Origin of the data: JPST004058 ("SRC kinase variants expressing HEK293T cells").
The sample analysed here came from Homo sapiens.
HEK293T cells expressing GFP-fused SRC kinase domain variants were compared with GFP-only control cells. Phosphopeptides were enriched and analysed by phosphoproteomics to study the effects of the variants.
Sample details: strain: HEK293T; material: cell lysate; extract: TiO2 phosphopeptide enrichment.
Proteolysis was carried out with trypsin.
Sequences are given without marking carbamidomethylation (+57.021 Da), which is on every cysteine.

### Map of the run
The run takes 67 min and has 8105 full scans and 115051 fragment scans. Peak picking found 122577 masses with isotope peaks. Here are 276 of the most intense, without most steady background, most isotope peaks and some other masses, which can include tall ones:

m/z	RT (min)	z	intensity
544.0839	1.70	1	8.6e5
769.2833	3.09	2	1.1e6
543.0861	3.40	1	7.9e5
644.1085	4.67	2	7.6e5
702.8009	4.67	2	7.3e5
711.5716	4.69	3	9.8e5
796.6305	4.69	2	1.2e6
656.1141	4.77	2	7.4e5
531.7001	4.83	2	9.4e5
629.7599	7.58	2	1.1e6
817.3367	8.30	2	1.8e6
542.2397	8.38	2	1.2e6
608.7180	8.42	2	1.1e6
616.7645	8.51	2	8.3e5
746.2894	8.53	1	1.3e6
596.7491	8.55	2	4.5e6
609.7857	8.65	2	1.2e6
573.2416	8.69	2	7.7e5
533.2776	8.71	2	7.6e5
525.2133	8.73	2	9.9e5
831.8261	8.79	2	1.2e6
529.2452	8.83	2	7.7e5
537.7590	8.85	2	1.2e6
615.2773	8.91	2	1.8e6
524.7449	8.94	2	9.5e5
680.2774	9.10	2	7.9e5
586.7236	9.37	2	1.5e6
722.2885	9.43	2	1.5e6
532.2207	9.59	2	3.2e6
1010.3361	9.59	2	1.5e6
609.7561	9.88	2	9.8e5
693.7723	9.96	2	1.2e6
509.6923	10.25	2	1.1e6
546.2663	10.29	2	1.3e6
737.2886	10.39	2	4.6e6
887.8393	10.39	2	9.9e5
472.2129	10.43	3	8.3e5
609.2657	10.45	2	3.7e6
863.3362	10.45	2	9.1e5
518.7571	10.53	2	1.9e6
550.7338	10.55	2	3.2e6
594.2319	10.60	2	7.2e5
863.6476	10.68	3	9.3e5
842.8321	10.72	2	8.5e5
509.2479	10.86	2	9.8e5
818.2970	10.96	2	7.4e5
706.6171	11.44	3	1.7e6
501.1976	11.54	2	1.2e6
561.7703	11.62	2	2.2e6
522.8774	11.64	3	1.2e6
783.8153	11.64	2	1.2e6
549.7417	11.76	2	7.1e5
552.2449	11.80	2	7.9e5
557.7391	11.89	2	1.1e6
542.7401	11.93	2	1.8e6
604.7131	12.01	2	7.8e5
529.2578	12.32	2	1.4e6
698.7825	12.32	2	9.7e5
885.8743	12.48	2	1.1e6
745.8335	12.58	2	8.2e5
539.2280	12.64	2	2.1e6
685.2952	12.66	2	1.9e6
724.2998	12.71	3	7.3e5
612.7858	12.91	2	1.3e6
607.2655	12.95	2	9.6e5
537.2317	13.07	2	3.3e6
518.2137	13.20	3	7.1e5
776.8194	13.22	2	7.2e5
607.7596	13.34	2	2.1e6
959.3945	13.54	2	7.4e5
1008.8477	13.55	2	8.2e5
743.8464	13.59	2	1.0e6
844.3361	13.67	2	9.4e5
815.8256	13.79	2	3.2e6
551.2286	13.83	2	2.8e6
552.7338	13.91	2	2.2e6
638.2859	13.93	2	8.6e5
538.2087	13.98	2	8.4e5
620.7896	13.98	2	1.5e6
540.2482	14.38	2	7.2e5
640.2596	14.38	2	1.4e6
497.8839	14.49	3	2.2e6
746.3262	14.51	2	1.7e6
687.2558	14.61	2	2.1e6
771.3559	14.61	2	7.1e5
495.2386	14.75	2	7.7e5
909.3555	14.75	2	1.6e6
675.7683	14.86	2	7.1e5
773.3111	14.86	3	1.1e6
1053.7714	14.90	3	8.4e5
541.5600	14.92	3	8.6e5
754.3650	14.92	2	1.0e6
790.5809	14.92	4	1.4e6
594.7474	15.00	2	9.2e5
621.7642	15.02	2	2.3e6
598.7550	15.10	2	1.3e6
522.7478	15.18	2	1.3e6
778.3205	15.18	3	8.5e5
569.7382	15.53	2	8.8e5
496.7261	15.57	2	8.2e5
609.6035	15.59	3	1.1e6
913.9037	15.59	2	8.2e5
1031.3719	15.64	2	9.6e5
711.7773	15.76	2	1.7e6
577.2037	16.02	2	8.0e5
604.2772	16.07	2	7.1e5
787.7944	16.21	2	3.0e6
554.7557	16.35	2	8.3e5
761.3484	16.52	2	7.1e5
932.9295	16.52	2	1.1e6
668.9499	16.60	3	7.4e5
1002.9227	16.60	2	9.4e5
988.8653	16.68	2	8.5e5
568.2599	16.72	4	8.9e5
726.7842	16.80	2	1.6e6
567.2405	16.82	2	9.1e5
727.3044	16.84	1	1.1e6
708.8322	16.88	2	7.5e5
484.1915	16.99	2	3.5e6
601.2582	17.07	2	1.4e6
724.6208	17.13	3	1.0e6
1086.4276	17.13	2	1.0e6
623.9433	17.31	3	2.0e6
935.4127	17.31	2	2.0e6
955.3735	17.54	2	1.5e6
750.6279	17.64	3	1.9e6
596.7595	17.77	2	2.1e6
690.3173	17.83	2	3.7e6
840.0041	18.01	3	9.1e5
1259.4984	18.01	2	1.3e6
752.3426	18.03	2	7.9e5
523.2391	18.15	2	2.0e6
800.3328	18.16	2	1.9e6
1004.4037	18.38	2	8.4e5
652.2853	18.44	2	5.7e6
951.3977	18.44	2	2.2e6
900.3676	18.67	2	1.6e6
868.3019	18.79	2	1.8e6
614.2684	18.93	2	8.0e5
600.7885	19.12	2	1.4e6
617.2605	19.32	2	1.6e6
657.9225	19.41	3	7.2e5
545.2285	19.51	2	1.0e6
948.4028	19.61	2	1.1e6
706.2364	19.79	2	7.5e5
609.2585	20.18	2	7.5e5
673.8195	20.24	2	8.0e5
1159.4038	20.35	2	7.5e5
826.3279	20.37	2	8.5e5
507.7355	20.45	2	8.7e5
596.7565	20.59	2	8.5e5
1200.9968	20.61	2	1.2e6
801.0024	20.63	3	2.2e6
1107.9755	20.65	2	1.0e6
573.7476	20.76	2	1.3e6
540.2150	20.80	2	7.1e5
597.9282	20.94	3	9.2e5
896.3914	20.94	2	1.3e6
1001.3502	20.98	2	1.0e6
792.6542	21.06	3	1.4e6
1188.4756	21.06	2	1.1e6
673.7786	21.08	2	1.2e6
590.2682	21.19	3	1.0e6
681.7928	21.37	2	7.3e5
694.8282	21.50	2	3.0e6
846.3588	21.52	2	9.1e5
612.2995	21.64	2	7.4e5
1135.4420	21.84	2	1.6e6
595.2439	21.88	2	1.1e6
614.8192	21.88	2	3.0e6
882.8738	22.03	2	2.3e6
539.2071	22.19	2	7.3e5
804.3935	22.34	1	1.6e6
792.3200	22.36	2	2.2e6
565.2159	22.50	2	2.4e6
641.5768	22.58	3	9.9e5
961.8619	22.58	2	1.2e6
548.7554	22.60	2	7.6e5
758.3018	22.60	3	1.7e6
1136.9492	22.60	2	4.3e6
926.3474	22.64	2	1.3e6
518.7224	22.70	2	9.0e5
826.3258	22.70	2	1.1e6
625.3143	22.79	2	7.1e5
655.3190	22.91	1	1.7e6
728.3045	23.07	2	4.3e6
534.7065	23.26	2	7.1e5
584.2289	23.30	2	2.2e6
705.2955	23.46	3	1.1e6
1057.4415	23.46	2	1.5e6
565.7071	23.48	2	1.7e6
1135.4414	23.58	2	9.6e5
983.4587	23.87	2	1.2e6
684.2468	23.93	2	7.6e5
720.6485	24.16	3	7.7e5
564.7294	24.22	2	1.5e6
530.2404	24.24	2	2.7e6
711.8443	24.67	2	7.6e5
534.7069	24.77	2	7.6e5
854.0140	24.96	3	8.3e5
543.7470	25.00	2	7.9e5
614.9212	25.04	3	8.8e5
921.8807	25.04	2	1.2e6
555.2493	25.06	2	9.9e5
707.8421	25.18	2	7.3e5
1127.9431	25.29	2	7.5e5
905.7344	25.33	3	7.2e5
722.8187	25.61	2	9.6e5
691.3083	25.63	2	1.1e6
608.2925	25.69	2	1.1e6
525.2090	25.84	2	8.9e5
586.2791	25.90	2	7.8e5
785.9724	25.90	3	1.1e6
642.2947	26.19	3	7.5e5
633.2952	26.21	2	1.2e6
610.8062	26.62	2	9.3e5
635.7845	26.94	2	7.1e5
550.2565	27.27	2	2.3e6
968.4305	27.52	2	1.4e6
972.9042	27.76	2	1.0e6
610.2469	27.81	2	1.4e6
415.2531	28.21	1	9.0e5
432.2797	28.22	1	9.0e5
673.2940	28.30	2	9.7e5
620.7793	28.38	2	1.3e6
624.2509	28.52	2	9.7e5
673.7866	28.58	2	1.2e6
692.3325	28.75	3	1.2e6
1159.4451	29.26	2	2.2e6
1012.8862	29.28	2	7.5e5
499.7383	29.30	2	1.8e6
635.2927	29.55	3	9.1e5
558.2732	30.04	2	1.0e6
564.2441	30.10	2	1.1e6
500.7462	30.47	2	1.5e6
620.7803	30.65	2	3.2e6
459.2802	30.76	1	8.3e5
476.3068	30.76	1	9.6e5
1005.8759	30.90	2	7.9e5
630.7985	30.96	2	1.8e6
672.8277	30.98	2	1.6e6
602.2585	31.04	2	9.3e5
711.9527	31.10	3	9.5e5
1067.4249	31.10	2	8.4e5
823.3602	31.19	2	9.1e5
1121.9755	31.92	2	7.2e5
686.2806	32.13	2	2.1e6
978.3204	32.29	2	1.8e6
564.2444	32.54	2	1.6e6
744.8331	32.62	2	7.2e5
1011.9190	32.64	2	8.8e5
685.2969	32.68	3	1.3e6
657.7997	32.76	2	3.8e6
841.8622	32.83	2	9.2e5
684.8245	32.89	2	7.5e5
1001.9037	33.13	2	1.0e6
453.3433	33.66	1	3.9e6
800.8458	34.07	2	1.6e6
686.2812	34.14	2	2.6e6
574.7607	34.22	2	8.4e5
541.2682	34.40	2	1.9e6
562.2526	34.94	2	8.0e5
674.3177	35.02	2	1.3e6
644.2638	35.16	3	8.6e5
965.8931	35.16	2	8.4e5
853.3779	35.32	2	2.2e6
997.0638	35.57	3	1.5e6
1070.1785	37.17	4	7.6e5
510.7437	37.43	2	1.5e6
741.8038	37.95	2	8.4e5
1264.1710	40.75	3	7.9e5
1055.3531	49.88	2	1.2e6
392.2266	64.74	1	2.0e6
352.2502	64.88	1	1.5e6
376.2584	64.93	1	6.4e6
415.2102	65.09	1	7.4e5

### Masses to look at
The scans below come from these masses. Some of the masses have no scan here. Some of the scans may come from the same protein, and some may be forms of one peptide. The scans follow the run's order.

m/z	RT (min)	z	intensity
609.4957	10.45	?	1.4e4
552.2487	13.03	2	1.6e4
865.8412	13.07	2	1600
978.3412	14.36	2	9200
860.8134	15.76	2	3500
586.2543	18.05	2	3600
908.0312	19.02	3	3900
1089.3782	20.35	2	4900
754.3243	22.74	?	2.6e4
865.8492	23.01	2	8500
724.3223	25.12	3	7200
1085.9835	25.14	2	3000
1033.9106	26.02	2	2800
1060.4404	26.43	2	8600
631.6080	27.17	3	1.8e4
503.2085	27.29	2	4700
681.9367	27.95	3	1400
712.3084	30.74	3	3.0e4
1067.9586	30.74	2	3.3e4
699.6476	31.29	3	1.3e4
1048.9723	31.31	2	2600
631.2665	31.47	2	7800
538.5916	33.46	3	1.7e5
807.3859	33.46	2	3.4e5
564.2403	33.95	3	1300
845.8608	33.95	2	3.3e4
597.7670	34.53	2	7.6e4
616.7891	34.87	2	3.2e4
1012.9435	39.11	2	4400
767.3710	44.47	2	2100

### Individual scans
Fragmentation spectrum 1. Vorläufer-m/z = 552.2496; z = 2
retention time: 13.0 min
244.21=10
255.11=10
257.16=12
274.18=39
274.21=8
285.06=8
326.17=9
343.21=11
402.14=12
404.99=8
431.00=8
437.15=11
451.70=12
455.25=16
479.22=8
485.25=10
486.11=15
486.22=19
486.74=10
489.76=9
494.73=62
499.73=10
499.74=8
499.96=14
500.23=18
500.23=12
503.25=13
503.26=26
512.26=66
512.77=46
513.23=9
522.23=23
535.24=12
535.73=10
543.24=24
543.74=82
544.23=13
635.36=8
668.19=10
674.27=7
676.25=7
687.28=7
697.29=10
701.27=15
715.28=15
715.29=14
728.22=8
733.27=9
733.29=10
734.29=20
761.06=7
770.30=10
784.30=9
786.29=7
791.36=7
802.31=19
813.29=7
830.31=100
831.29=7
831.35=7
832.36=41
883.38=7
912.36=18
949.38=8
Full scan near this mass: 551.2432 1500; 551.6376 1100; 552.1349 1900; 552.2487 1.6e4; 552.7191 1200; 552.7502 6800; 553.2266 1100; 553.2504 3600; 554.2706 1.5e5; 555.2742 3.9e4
Assignment: DRVY[Phospho]SEVR
Assignment confidence: 99%
Explained peaks:
y2: 274.18
y5: 733.29
y6: 832.36
y7++: 494.73
b5: 701.27
b6: 830.31
y2-NH3: 257.16
y5-H2O: 715.28
y7-NH3++: 486.22
b2-NH3: 255.11
b6-NH3: 813.29
b7-NH3: 912.36
a3: 343.21
a6: 802.31
parent-H3PO4++: 503.26
parent-H2O++: 543.24
parent-NH3++: 543.74

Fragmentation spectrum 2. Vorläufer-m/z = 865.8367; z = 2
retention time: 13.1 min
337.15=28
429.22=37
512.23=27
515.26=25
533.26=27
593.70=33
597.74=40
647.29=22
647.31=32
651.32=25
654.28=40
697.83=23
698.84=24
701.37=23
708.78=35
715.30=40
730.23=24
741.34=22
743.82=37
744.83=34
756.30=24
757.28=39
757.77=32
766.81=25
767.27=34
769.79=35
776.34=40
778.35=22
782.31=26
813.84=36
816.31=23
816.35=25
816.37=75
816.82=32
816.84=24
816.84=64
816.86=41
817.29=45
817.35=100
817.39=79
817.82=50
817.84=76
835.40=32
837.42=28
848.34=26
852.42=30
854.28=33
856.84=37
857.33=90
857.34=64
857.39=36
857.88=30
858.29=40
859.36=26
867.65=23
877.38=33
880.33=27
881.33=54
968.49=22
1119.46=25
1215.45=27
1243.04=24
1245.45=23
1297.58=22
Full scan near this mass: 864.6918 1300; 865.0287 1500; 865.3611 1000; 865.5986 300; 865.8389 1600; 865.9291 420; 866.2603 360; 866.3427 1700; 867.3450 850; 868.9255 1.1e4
Assignment: VVDES[Phospho]DETENQEEK
Assignment confidence: 90%
Explained peaks:
y4: 533.26
y5: 647.29
y6: 776.34
y7: 877.38
y13++: 816.31
b7: 854.28
y12-H2O++: 757.77
b5-H3PO4: 512.23
b7-H3PO4: 756.30
b8-H3PO4: 857.34
parent-H3PO4++: 816.84
parent-H2O++: 856.84
parent-NH3++: 857.33
y13++ M+1: 816.82
parent-H3PO4++ M+1: 817.35

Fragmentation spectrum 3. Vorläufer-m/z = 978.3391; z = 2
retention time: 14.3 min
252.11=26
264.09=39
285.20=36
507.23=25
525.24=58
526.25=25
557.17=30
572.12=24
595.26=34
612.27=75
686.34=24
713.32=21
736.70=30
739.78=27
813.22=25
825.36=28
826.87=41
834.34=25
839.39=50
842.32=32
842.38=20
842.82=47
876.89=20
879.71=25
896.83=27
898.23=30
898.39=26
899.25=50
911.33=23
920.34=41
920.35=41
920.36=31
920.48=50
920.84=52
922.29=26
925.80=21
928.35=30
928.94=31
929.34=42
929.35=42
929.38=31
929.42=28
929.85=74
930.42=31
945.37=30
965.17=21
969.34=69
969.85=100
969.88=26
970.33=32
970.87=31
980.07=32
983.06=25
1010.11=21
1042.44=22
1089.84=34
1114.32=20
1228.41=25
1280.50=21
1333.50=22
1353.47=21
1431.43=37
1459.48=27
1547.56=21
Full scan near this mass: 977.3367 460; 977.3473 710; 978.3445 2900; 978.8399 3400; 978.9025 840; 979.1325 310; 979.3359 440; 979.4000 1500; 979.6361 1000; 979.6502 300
Assignment: GGHSSVSTESESSS[Phospho]FHS[Phospho]S
Assignment confidence: 30%
Could also be: GGHSSVSTESES[Phospho]SSFHS[Phospho]S (prob. 25%); GGHSSVSTESESS[Phospho]SFHS[Phospho]S (prob. 20%); GGHSSVSTESES[Phospho]SSFHSS[Phospho] (prob. 5%)
These differ only in where the modification sits.
Explained peaks for the leading candidate:
y4: 557.17
y7: 898.23
y9: 1114.32
y12: 1431.43
b3: 252.11
b6: 525.24
b7: 612.27
b8: 713.32
b9: 842.38
b16++: 842.32
b17++: 925.80
b6-H2O: 507.23
parent-H3PO4++: 929.35
parent-H2O++: 969.34
b16++ M+1: 842.82
parent-H3PO4++ M+1: 929.85

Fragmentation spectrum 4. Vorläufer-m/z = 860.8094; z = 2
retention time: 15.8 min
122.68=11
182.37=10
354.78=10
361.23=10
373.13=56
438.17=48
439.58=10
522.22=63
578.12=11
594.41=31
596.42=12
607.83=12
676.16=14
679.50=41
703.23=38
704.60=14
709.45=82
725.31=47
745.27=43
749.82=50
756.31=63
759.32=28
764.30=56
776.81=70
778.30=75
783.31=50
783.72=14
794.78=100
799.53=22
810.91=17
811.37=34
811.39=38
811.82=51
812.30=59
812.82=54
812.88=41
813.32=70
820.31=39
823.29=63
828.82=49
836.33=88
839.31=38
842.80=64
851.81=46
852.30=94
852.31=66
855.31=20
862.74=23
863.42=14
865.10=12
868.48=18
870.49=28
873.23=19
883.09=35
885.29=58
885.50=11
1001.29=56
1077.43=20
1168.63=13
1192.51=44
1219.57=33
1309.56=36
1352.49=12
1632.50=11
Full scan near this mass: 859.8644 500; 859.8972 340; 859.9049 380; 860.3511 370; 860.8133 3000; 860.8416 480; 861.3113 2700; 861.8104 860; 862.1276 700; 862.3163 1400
Assignment: GSSHS[Phospho]PDHPGCLM[Oxidation]EN
Assignment confidence: 95%
Explained peaks:
y4: 522.22
y7: 836.33
y11: 1352.49
y12++: 745.27
b8: 885.29
b14++: 794.78
y14-H3PO4++: 783.31
y14-H2O++: 823.29
b5-H3PO4: 438.17
parent-H3PO4++: 811.82
parent-H2O++: 851.81
parent-NH3++: 852.30
parent-H2O++ M+1: 852.31

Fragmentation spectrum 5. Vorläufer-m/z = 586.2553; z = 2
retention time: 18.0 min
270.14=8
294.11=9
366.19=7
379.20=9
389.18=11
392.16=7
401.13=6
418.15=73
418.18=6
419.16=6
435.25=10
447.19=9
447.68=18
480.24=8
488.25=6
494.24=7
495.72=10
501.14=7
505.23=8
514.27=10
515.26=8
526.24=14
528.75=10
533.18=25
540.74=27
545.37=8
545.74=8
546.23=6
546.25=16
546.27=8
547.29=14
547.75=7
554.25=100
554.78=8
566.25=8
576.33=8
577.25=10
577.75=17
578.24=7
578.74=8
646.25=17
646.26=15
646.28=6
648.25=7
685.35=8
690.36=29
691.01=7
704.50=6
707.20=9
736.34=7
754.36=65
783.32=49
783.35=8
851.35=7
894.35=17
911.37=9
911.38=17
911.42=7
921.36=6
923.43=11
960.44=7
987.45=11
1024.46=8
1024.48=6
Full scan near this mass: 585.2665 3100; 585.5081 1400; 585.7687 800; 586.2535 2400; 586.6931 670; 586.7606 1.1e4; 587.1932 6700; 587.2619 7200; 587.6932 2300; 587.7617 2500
Assignment: M[Oxidation]LQHIDY[Phospho]R
Assignment confidence: 99%
Explained peaks:
y2: 418.15
y3: 533.18
y4: 646.26
y5: 783.32
y5++: 392.16
y6: 911.38
y7: 1024.46
b3: 389.18
b4: 526.24
b6: 754.36
y6-NH3: 894.35
y6-H2O++: 447.19
y6-NH3++: 447.68
b6-CH4SO: 690.36
b6-H2O: 736.34
parent-CH4SO++: 554.25
parent-H2O++: 577.25
parent-NH3++: 577.75

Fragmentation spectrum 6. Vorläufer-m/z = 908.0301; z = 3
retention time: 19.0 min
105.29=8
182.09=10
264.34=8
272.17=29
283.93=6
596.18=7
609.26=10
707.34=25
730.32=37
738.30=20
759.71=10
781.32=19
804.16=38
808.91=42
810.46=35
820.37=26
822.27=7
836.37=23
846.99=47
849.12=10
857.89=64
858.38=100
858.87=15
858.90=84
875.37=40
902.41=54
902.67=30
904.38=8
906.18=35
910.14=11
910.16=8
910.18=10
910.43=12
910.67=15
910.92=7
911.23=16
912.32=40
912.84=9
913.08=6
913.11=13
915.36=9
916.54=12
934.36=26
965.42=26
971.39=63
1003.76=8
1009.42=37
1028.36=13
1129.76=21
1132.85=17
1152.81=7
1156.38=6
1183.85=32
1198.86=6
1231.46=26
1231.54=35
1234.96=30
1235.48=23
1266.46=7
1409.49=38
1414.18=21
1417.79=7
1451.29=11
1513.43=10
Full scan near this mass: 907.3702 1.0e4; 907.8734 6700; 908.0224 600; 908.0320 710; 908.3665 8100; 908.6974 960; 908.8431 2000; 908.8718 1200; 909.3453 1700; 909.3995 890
Assignment: AIAHY[Phospho]EQSADY[Phospho]YKGEESNSSANK
Assignment confidence: 60%
Could also be: AIAHY[Phospho]EQSADYY[Phospho]KGEESNSSANK (prob. 20%); AIAHYEQSADY[Phospho]Y[Phospho]KGEESNSSANK (prob. 5%)
These differ only in where the modification sits.
Explained peaks for the leading candidate:
y7: 707.34
y8: 836.37
y9: 965.42
y16++: 915.36
b11: 1409.49
b21++: 1231.46
parent-H3PO4+++: 875.37

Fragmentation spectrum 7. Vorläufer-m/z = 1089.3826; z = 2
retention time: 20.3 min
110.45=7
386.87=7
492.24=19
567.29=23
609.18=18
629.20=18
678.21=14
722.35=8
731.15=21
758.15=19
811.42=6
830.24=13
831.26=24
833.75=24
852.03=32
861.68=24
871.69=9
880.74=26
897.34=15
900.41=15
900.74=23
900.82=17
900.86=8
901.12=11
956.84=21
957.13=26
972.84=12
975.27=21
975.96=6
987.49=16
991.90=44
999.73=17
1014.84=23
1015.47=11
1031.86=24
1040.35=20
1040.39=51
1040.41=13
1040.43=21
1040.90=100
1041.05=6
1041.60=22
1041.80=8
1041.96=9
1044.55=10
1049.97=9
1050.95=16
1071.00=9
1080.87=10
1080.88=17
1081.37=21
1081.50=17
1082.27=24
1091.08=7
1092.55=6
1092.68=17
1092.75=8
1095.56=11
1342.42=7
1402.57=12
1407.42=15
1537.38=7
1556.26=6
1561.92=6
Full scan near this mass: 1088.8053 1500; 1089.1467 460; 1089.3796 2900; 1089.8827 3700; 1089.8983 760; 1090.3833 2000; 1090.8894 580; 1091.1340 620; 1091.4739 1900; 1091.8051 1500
Assignment: YAKES[Phospho]LKEEDES[Phospho]DDDNM
Assignment confidence: 85%
Explained peaks:
y5: 609.18
b4: 492.24
b7: 900.41
b11: 1402.57
b16++: 1014.84
parent-H3PO4++: 1040.39
parent-H3PO4++ M+1: 1040.90

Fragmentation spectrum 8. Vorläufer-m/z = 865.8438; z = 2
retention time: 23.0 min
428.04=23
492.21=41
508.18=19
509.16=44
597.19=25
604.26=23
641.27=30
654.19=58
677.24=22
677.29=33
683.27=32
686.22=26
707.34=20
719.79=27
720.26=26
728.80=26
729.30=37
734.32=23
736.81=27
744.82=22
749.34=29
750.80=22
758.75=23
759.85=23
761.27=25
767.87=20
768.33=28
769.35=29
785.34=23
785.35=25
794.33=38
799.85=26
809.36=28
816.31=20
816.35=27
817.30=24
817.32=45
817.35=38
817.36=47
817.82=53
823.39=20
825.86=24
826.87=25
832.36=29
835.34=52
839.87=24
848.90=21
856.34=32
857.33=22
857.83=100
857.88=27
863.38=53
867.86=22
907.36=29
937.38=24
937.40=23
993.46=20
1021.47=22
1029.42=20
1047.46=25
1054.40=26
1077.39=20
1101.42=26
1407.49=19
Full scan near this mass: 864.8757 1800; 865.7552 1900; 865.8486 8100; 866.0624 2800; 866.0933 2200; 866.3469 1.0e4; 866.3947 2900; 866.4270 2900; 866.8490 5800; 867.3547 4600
Assignment: HAGY[Phospho]SVVEMNASDDR
Assignment confidence: 85%
Explained peaks:
y4: 492.21
y6: 677.29
y8: 937.38
b4: 509.16
b7: 794.33
b9: 1054.40
b6-H2O: 677.24
parent-NH3++: 857.33

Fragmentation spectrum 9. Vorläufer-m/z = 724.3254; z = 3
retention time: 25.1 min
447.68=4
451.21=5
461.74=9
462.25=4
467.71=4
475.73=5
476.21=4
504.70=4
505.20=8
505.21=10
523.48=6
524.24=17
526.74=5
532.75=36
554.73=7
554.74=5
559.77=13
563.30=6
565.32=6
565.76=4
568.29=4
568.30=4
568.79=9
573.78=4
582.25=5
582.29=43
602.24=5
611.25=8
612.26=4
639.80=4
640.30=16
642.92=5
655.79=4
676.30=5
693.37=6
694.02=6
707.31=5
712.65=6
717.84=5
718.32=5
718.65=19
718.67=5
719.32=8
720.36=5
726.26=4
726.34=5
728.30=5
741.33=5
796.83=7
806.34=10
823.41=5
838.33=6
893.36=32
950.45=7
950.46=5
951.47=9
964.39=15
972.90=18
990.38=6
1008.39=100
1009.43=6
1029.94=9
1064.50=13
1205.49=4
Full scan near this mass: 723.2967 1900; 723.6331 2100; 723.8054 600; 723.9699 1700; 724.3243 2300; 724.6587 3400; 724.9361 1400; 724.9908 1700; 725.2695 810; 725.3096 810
Assignment: LLEAHEEQNVDSY[Phospho]TESVK
Assignment confidence: 99%
Explained peaks:
y4: 462.25
y5: 563.30
y6: 806.34
y7: 893.36
y8: 1008.39
y8++: 504.70
y10++: 611.25
y16++: 972.90
b6: 693.37
b8: 950.46
b8++: 475.73
b9: 1064.50
b9++: 532.75
b10++: 582.29
b11++: 639.80
y8-H2O: 990.38
y10-H2O++: 602.24
y16-NH3++: 964.39
b9-NH3++: 524.24
b10-NH3++: 573.78
parent-H2O+++: 718.32
parent-NH3+++: 718.65

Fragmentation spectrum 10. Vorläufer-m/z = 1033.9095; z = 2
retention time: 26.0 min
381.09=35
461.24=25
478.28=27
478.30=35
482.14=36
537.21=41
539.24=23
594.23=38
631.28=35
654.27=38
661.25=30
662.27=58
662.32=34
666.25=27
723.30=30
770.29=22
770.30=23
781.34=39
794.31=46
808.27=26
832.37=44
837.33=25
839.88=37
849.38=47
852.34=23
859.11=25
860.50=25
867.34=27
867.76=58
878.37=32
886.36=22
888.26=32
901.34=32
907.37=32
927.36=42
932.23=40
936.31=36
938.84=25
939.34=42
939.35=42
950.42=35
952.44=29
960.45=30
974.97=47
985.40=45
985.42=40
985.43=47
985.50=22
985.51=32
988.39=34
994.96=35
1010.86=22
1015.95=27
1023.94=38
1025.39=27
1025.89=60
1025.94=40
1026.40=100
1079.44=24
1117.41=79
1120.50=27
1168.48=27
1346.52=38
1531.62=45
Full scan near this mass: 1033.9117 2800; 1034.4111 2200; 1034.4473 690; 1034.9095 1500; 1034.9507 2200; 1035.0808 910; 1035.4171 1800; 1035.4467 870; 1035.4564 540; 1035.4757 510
Assignment: VNCYGQEVESMET[Phospho]PESK
Assignment confidence: 45%
Could also be: VNCYGQEVESMETPES[Phospho]K (prob. 40%)
These differ only in where the modification sits.
Explained peaks for the leading candidate:
y6: 770.29
y7: 901.34
y9: 1117.41
y15++: 927.36
b4: 537.21
b5: 594.23
b9: 1079.44
y15-H3PO4++: 878.37
parent-NH3++: 1025.39
parent-NH3++ M+1: 1025.89
parent-NH3++ M+2: 1026.40

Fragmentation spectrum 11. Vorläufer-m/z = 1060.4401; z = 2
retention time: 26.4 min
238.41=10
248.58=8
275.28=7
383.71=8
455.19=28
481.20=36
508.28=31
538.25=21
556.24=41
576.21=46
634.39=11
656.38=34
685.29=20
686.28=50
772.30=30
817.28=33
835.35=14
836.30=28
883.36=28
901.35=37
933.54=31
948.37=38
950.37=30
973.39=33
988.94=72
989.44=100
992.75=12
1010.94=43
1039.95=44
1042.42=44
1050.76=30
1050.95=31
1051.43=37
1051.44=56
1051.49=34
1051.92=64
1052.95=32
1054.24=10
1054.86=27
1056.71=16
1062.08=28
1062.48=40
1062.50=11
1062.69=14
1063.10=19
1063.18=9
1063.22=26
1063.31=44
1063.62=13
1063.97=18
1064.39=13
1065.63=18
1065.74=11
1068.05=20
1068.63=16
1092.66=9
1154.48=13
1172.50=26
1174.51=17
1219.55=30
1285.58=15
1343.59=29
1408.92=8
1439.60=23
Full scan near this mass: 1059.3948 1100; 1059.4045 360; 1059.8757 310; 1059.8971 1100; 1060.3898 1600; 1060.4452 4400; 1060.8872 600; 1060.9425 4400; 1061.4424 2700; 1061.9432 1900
Assignment: THTDTESEASILGDSGEY[Phospho]K
Assignment confidence: 90%
Explained peaks:
y4: 576.21
y8: 948.37
y11: 1219.55
b4: 455.19
b5: 556.24
b6: 685.29
b7: 772.30
b8: 901.35
b11: 1172.50
b12: 1285.58
y7-H2O: 817.28
b8-H2O: 883.36
b11-H2O: 1154.48
parent-H2O++: 1051.43
parent-NH3++: 1051.92

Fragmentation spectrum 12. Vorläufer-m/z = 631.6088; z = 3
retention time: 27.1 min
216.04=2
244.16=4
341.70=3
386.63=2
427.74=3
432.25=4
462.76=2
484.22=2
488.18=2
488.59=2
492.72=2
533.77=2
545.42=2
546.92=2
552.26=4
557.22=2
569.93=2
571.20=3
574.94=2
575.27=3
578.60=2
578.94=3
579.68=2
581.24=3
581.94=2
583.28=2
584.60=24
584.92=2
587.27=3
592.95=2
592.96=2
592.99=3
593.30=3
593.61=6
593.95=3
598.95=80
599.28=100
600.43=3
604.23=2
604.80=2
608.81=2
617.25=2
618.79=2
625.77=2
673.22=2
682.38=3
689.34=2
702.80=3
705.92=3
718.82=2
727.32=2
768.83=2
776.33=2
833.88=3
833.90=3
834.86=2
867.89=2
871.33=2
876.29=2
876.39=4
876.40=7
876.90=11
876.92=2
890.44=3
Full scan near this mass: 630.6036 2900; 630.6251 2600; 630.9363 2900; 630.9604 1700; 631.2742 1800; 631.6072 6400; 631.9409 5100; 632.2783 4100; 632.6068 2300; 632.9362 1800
Assignment: unidentified

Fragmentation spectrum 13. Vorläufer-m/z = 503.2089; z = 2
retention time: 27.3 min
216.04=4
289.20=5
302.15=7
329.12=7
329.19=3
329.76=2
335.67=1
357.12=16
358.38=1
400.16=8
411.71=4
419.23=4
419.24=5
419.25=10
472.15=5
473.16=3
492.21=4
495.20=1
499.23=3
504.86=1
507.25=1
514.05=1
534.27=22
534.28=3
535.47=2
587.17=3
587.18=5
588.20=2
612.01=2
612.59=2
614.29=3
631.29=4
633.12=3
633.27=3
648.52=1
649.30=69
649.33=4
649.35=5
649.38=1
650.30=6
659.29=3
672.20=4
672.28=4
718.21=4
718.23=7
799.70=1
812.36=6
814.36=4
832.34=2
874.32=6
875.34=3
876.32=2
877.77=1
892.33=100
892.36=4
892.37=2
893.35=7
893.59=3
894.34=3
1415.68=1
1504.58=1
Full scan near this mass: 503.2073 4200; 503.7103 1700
Assignment: LY[Phospho]DDMIR
Assignment confidence: 99%
Explained peaks:
y3: 419.24
y4: 534.27
y5: 649.30
y6: 892.33
b2: 357.12
b3: 472.15
b4: 587.18
b5: 718.21
y5-H2O: 631.29
y6-H2O: 874.32
a2: 329.12
Imm-Y(ph): 216.04

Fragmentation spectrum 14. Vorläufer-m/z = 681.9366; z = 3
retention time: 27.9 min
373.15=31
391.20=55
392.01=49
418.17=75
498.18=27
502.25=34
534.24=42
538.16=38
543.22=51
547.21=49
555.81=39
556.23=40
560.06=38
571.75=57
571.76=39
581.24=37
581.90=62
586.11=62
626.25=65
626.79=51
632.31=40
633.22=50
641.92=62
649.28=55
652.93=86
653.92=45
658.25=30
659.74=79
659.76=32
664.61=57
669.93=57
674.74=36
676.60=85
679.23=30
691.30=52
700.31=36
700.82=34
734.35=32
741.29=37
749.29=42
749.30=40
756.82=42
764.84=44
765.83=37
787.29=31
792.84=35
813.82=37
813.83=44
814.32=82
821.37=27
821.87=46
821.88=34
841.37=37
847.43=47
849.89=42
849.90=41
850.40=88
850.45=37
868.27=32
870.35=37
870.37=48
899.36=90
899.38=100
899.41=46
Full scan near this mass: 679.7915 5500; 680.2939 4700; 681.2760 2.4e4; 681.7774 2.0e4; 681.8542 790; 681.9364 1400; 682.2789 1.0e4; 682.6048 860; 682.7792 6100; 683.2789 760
Assignment: SCGLEEQES[Phospho]PHEVCFR
Assignment confidence: 90%
Explained peaks:
y8++: 556.23
y11++: 749.29
y12++: 813.82
y13++: 870.35
b4: 418.17
b5: 547.21
y9-H3PO4++: 571.76
y11-H3PO4++: 700.31
y12-H3PO4++: 764.84
y13-H3PO4++: 821.37
y14-H3PO4++: 849.89
b6-H2O: 658.25
b7-NH3: 787.29
parent-H3PO4+++: 649.28
y13-H3PO4++ M+1: 821.87

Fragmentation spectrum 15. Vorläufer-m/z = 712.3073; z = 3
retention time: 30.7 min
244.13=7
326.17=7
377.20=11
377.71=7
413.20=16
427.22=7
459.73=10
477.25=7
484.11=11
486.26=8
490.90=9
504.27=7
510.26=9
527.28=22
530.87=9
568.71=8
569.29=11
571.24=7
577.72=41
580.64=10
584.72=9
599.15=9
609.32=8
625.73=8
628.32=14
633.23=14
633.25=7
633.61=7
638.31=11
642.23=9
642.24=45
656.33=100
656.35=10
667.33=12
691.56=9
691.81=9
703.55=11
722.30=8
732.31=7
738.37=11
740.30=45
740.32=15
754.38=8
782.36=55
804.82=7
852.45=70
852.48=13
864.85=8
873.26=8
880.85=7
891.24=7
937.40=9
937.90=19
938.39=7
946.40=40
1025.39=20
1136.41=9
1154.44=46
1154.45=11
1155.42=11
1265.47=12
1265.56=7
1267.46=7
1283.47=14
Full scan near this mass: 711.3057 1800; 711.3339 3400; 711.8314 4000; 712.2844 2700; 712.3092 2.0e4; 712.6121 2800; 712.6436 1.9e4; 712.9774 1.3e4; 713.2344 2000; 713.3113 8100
Assignment: DKPSVEPVEEY[Phospho]DYEDLK
Assignment confidence: 99%
Explained peaks:
y4: 504.27
y5: 667.33
y6: 782.36
y7: 1025.39
y8: 1154.44
y8++: 577.72
y9: 1283.47
y9++: 642.24
y11++: 740.30
y12++: 804.82
y15++: 946.40
b2: 244.13
b5: 527.28
b6: 656.33
b8: 852.45
b14++: 880.85
y4-H2O: 486.26
y8-H2O: 1136.41
y8-H2O++: 568.71
y9-H2O: 1265.47
y9-H2O++: 633.23
y15-H2O++: 937.40
y15-NH3++: 937.90
b5-NH3: 510.26
b6-H2O: 638.31
int. VEP: 326.17
int. PSVE: 413.20

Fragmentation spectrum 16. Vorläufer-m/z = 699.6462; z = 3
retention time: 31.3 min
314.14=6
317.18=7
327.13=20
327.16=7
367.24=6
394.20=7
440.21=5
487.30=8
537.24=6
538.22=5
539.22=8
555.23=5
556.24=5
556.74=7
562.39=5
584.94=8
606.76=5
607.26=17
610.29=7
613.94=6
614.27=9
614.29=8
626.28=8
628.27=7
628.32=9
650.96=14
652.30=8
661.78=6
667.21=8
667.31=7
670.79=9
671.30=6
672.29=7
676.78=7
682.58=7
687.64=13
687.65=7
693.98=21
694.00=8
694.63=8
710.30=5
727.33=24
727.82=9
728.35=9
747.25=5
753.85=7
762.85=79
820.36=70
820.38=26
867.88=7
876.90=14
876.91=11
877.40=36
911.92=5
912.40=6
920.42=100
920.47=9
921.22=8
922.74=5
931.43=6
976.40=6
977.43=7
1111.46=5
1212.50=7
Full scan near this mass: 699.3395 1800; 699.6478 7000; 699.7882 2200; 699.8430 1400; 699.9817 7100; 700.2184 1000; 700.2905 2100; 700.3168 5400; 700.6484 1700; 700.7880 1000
Assignment: EQSLDALQTHY[Phospho]DELQAR
Assignment confidence: 99%
Explained peaks:
y4: 487.30
y8: 1111.46
y9: 1212.50
y9++: 606.76
y10++: 670.79
y11++: 727.33
y12++: 762.85
y13++: 820.36
y14++: 876.90
y14+++: 584.94
y15++: 920.42
y10-H2O++: 661.78
y12-H2O++: 753.85
y15-NH3++: 911.92
b3-H2O: 327.13
b4-H2O: 440.21
b5-H2O: 555.23
b6-H2O: 626.28
parent-NH3+++: 693.98

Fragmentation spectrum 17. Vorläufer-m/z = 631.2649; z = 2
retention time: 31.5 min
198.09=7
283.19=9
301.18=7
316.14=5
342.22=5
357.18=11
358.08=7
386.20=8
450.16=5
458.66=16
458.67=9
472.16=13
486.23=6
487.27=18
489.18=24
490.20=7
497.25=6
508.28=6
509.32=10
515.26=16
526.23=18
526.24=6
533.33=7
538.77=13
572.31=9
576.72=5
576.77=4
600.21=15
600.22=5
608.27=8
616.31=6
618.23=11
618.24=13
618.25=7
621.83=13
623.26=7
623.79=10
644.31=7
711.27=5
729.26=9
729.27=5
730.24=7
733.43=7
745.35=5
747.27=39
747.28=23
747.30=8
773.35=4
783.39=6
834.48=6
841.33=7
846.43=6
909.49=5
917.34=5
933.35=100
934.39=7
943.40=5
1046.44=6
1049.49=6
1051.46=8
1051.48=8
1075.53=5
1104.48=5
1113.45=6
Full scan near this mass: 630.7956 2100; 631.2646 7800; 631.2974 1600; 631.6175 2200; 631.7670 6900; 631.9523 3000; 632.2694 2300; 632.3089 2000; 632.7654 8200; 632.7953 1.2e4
Assignment: ASGLWEEAY[Phospho]R
Assignment confidence: 99%
Explained peaks:
y3: 489.18
y4: 618.23
y5: 747.27
y6: 933.35
y7: 1046.44
b5: 515.26
b6: 644.31
b7: 773.35
y3-NH3: 472.16
y4-H2O: 600.21
y5-H2O: 729.26
y5-NH3: 730.24
y6-NH3++: 458.66
b3-H2O: 198.09
b5-H2O: 497.25
a6: 616.31
a7: 745.35
int. GLWE: 486.23

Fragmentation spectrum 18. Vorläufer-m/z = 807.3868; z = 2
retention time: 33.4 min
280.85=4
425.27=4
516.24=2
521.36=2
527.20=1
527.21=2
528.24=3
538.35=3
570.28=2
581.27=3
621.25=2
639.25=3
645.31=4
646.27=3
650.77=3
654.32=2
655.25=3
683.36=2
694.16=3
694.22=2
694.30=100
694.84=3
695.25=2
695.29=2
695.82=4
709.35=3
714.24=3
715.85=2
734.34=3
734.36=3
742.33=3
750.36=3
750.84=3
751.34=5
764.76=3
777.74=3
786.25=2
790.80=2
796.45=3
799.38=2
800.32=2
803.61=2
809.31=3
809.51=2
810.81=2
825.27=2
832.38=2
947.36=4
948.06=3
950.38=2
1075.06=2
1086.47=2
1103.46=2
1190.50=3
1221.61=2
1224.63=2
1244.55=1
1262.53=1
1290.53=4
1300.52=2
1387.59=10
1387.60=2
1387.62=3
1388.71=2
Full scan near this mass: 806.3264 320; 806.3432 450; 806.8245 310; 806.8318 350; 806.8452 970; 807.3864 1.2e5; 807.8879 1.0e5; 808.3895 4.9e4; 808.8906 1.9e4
Assignment: IIPTLEEYQHY[Phospho]K
Assignment confidence: 98%
Explained peaks:
y3: 527.21
y4: 655.25
y6: 947.36
y9: 1290.53
y10: 1387.59
y10++: 694.30
y11++: 750.84
b4: 425.27
b5: 538.35
b7: 796.45
b10: 1224.63
b11++: 734.34
y11-NH3++: 742.33
y11++ M+1: 751.34

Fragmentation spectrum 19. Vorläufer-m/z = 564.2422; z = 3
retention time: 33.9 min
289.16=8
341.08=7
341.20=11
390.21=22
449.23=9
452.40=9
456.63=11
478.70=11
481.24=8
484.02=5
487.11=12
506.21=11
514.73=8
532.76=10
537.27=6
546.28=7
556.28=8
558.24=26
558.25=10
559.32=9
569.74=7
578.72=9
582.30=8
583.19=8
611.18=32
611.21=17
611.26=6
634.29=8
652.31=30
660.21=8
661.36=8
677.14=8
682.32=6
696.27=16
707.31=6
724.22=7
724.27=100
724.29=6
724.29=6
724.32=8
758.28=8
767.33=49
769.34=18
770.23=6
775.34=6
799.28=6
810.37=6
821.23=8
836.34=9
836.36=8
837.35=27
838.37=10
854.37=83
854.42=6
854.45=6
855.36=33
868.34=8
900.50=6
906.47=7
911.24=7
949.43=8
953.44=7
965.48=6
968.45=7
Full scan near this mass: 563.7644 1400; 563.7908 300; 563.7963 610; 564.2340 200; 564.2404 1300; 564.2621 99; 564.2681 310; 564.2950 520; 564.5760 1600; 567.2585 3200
Assignment: HY[Phospho]TELLSDDFTNR
Assignment confidence: 99%
Explained peaks:
y2: 289.16
y3: 390.21
y4: 537.27
y5: 652.31
y6: 767.33
y7: 854.37
b4: 611.18
b5: 724.27
b6: 837.35
y5-H2O: 634.29
y7-H2O: 836.36
y8-H2O: 949.43
a4: 583.19
a5: 696.27
parent-H2O+++: 558.24

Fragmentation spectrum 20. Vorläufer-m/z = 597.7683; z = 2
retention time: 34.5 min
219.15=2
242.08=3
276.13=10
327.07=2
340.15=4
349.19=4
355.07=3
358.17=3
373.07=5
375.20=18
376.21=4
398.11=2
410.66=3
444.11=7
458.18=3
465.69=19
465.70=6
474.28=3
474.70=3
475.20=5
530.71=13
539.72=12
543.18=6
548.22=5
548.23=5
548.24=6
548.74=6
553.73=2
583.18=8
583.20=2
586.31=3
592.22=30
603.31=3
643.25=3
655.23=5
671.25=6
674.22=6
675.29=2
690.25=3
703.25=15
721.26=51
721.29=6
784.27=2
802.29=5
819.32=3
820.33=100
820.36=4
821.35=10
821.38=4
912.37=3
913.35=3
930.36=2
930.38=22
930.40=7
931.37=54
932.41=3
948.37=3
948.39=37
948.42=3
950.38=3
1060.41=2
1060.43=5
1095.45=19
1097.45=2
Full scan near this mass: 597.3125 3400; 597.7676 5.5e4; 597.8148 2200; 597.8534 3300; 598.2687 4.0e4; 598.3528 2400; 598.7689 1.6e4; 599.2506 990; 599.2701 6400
Assignment: VFQVEY[Phospho]AMK
Assignment confidence: 99%
Explained peaks:
y3: 349.19
y4: 592.22
y5: 721.26
y6: 820.33
y6++: 410.66
y7: 948.39
y7++: 474.70
y8: 1095.45
y8++: 548.23
b3: 375.20
b4: 474.28
b5: 603.31
y5-H2O: 703.25
y7-H2O: 930.38
y7-NH3: 931.37
y7-H2O++: 465.69
y8-NH3++: 539.72
b3-NH3: 358.17
a2: 219.15
int. FQ: 276.13
int. EY[Phospho]A: 444.11
int. VEY[Phospho]A: 543.18
y8++ M+1: 548.74

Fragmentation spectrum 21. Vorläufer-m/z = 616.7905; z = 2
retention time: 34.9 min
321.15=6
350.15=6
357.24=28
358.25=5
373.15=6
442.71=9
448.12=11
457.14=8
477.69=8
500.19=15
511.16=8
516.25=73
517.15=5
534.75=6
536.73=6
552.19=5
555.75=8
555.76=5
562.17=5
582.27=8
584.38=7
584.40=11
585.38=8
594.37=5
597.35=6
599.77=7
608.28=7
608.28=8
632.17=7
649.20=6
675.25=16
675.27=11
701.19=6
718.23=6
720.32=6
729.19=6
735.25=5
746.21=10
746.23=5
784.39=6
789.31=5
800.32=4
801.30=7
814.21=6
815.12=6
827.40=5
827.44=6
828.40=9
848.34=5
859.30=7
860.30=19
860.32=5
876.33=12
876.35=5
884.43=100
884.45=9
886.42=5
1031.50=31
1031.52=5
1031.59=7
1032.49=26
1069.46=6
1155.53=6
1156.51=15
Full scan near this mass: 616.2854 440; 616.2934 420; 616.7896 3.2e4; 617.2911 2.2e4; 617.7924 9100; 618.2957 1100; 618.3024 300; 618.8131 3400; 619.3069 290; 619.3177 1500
Assignment: SNFGY[Phospho]NIPLK
Assignment confidence: 99%
Explained peaks:
y3: 357.24
y5: 584.38
y6: 827.40
y7: 884.43
y7++: 442.71
y8: 1031.50
y8++: 516.25
b5: 649.20
b7: 876.33
b5-NH3: 632.17
b6-NH3: 746.21
b7-NH3: 859.30
b9-NH3: 1069.46
a3: 321.15
a7: 848.34
parent-NH3++: 608.28
int. FGY[Phospho]: 448.12
int. NFGY[Phospho]: 562.17

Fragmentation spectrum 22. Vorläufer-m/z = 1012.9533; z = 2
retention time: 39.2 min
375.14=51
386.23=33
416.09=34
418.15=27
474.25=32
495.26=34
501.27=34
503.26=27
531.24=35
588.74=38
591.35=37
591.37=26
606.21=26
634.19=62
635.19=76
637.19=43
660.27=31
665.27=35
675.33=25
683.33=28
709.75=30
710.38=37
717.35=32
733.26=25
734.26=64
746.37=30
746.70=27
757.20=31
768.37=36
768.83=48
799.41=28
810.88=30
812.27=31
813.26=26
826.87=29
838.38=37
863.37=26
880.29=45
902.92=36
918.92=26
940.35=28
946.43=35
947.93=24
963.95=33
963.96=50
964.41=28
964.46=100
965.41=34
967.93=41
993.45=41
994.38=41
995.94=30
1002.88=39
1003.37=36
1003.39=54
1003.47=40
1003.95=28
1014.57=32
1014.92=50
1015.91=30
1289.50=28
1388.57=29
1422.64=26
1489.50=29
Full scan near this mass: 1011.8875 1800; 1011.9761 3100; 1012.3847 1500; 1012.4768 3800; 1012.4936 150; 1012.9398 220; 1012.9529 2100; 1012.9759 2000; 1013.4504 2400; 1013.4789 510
Assignment: S[Phospho]HILEDDENSVDISMLK
Assignment confidence: 90%
Explained peaks:
y5: 591.35
b3: 418.15
b4: 531.24
b5: 660.27
y9-NH3++: 495.26
b14-H3PO4++: 768.83
parent-H3PO4++: 963.95
parent-H2O++: 1003.95

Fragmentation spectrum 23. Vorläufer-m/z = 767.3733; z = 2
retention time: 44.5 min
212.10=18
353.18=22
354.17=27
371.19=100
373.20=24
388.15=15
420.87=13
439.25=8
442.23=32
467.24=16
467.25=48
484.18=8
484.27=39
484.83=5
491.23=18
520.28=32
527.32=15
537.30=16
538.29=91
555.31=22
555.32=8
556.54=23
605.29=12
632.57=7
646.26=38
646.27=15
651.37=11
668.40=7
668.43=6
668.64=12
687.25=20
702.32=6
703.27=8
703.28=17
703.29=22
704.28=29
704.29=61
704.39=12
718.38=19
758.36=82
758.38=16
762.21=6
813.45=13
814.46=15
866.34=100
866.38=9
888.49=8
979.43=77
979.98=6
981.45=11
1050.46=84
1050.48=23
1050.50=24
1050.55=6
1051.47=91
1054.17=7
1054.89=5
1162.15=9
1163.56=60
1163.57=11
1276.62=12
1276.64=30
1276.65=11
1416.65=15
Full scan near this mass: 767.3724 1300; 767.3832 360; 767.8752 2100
Assignment: QELIALYGY[Phospho]DIR
Assignment confidence: 99%
Explained peaks:
y4: 646.26
y5: 703.28
y6: 866.34
y7: 979.43
y8: 1050.46
y9: 1163.56
y10: 1276.64
b3: 371.19
b4: 484.27
b5: 555.32
b6: 668.40
b8: 888.49
b3-H2O: 353.18
b3-NH3: 354.17
b4-NH3: 467.25
b5-H2O: 537.30
b5-NH3: 538.29
b6-NH3: 651.37
b7-H2O: 813.45
a5: 527.32
parent-H3PO4++: 718.38
parent-H2O++: 758.36

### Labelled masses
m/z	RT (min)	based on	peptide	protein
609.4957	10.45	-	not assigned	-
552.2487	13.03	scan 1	DRVY[Phospho]SEVR	ACTR6
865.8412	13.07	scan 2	VVDES[Phospho]DETENQEEK	WDHD1
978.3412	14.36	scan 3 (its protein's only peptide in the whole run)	GGHSSVSTESESSS[Phospho]FHS[Phospho]S (only a guess)	CXCR4, if the peptide is right (rests on one peptide)
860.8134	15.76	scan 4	GSSHS[Phospho]PDHPGCLM[Oxidation]EN	SNUPN
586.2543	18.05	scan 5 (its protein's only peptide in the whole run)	M[Oxidation]LQHIDY[Phospho]R	SNRPB (or a close relative) (rests on one peptide)
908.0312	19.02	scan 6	AIAHY[Phospho]EQSADY[Phospho]YKGEESNSSANK (site uncertain)	NAPA (or a close relative)
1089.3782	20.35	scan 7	YAKES[Phospho]LKEEDES[Phospho]DDDNM	PSMA3
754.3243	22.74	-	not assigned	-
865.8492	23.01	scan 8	HAGY[Phospho]SVVEMNASDDR	CHTF18
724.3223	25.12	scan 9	LLEAHEEQNVDSY[Phospho]TESVK	NAPA
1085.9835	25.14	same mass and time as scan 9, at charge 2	LLEAHEEQNVDSY[Phospho]TESVK	NAPA
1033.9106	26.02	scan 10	VNCYGQEVESMET[Phospho]PESK (site uncertain)	ZBTB14
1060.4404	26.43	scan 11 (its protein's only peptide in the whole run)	THTDTESEASILGDSGEY[Phospho]K	PTRH2 (rests on one peptide)
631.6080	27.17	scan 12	not assigned	-
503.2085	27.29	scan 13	LY[Phospho]DDMIR	IFT172
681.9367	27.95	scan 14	SCGLEEQES[Phospho]PHEVCFR	ZFP30
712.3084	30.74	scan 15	DKPSVEPVEEY[Phospho]DYEDLK	HBS1L
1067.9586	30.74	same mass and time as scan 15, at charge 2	DKPSVEPVEEY[Phospho]DYEDLK	HBS1L
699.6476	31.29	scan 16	EQSLDALQTHY[Phospho]DELQAR	GOLGA3
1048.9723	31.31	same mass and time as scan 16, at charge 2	EQSLDALQTHY[Phospho]DELQAR	GOLGA3
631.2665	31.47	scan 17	ASGLWEEAY[Phospho]R	IFT172
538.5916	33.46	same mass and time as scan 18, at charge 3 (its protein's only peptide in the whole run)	IIPTLEEYQHY[Phospho]K	HNRNPK (rests on one peptide)
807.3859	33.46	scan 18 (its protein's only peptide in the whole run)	IIPTLEEYQHY[Phospho]K	HNRNPK (rests on one peptide)
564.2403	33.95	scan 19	HY[Phospho]TELLSDDFTNR	CHTF18
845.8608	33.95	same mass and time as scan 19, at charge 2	HY[Phospho]TELLSDDFTNR	CHTF18
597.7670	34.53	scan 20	VFQVEY[Phospho]AMK	PSMA3
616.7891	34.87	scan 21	SNFGY[Phospho]NIPLK	PSMA3
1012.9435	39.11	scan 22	S[Phospho]HILEDDENSVDISMLK	WDHD1
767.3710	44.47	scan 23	QELIALYGY[Phospho]DIR	CASC3

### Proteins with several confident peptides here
- Scans 2 and 22: 2 peptides of WD repeat and HMG-box DNA-binding protein 1 (WDHD1, O75717). These scans cover residues 374-390 and 1086-1099 of its 1129 residues.
- Scans 6 and 9: 2 peptides of Alpha-soluble NSF attachment protein (NAPA, P54920). These scans cover residues 141-163 and 247-264 of its 295 residues. 1 of the peptides could also come from a close relative.
- Scans 7, 20 and 21: 3 peptides of Proteasome subunit alpha type-3 (PSMA3, P25788). These scans cover residues 21-29, 101-110 and 239-255 of its 255 residues.
- Scans 8 and 19: 2 peptides of Chromosome transmission fidelity protein 18 homolog (CHTF18, Q8WVB6). These scans cover residues 290-302 and 390-404 of its 975 residues.
- Scans 13 and 17: 2 peptides of Intraflagellar transport protein 172 homolog (IFT172, Q9UG01). These scans cover residues 1012-1018 and 1067-1076 of its 1749 residues.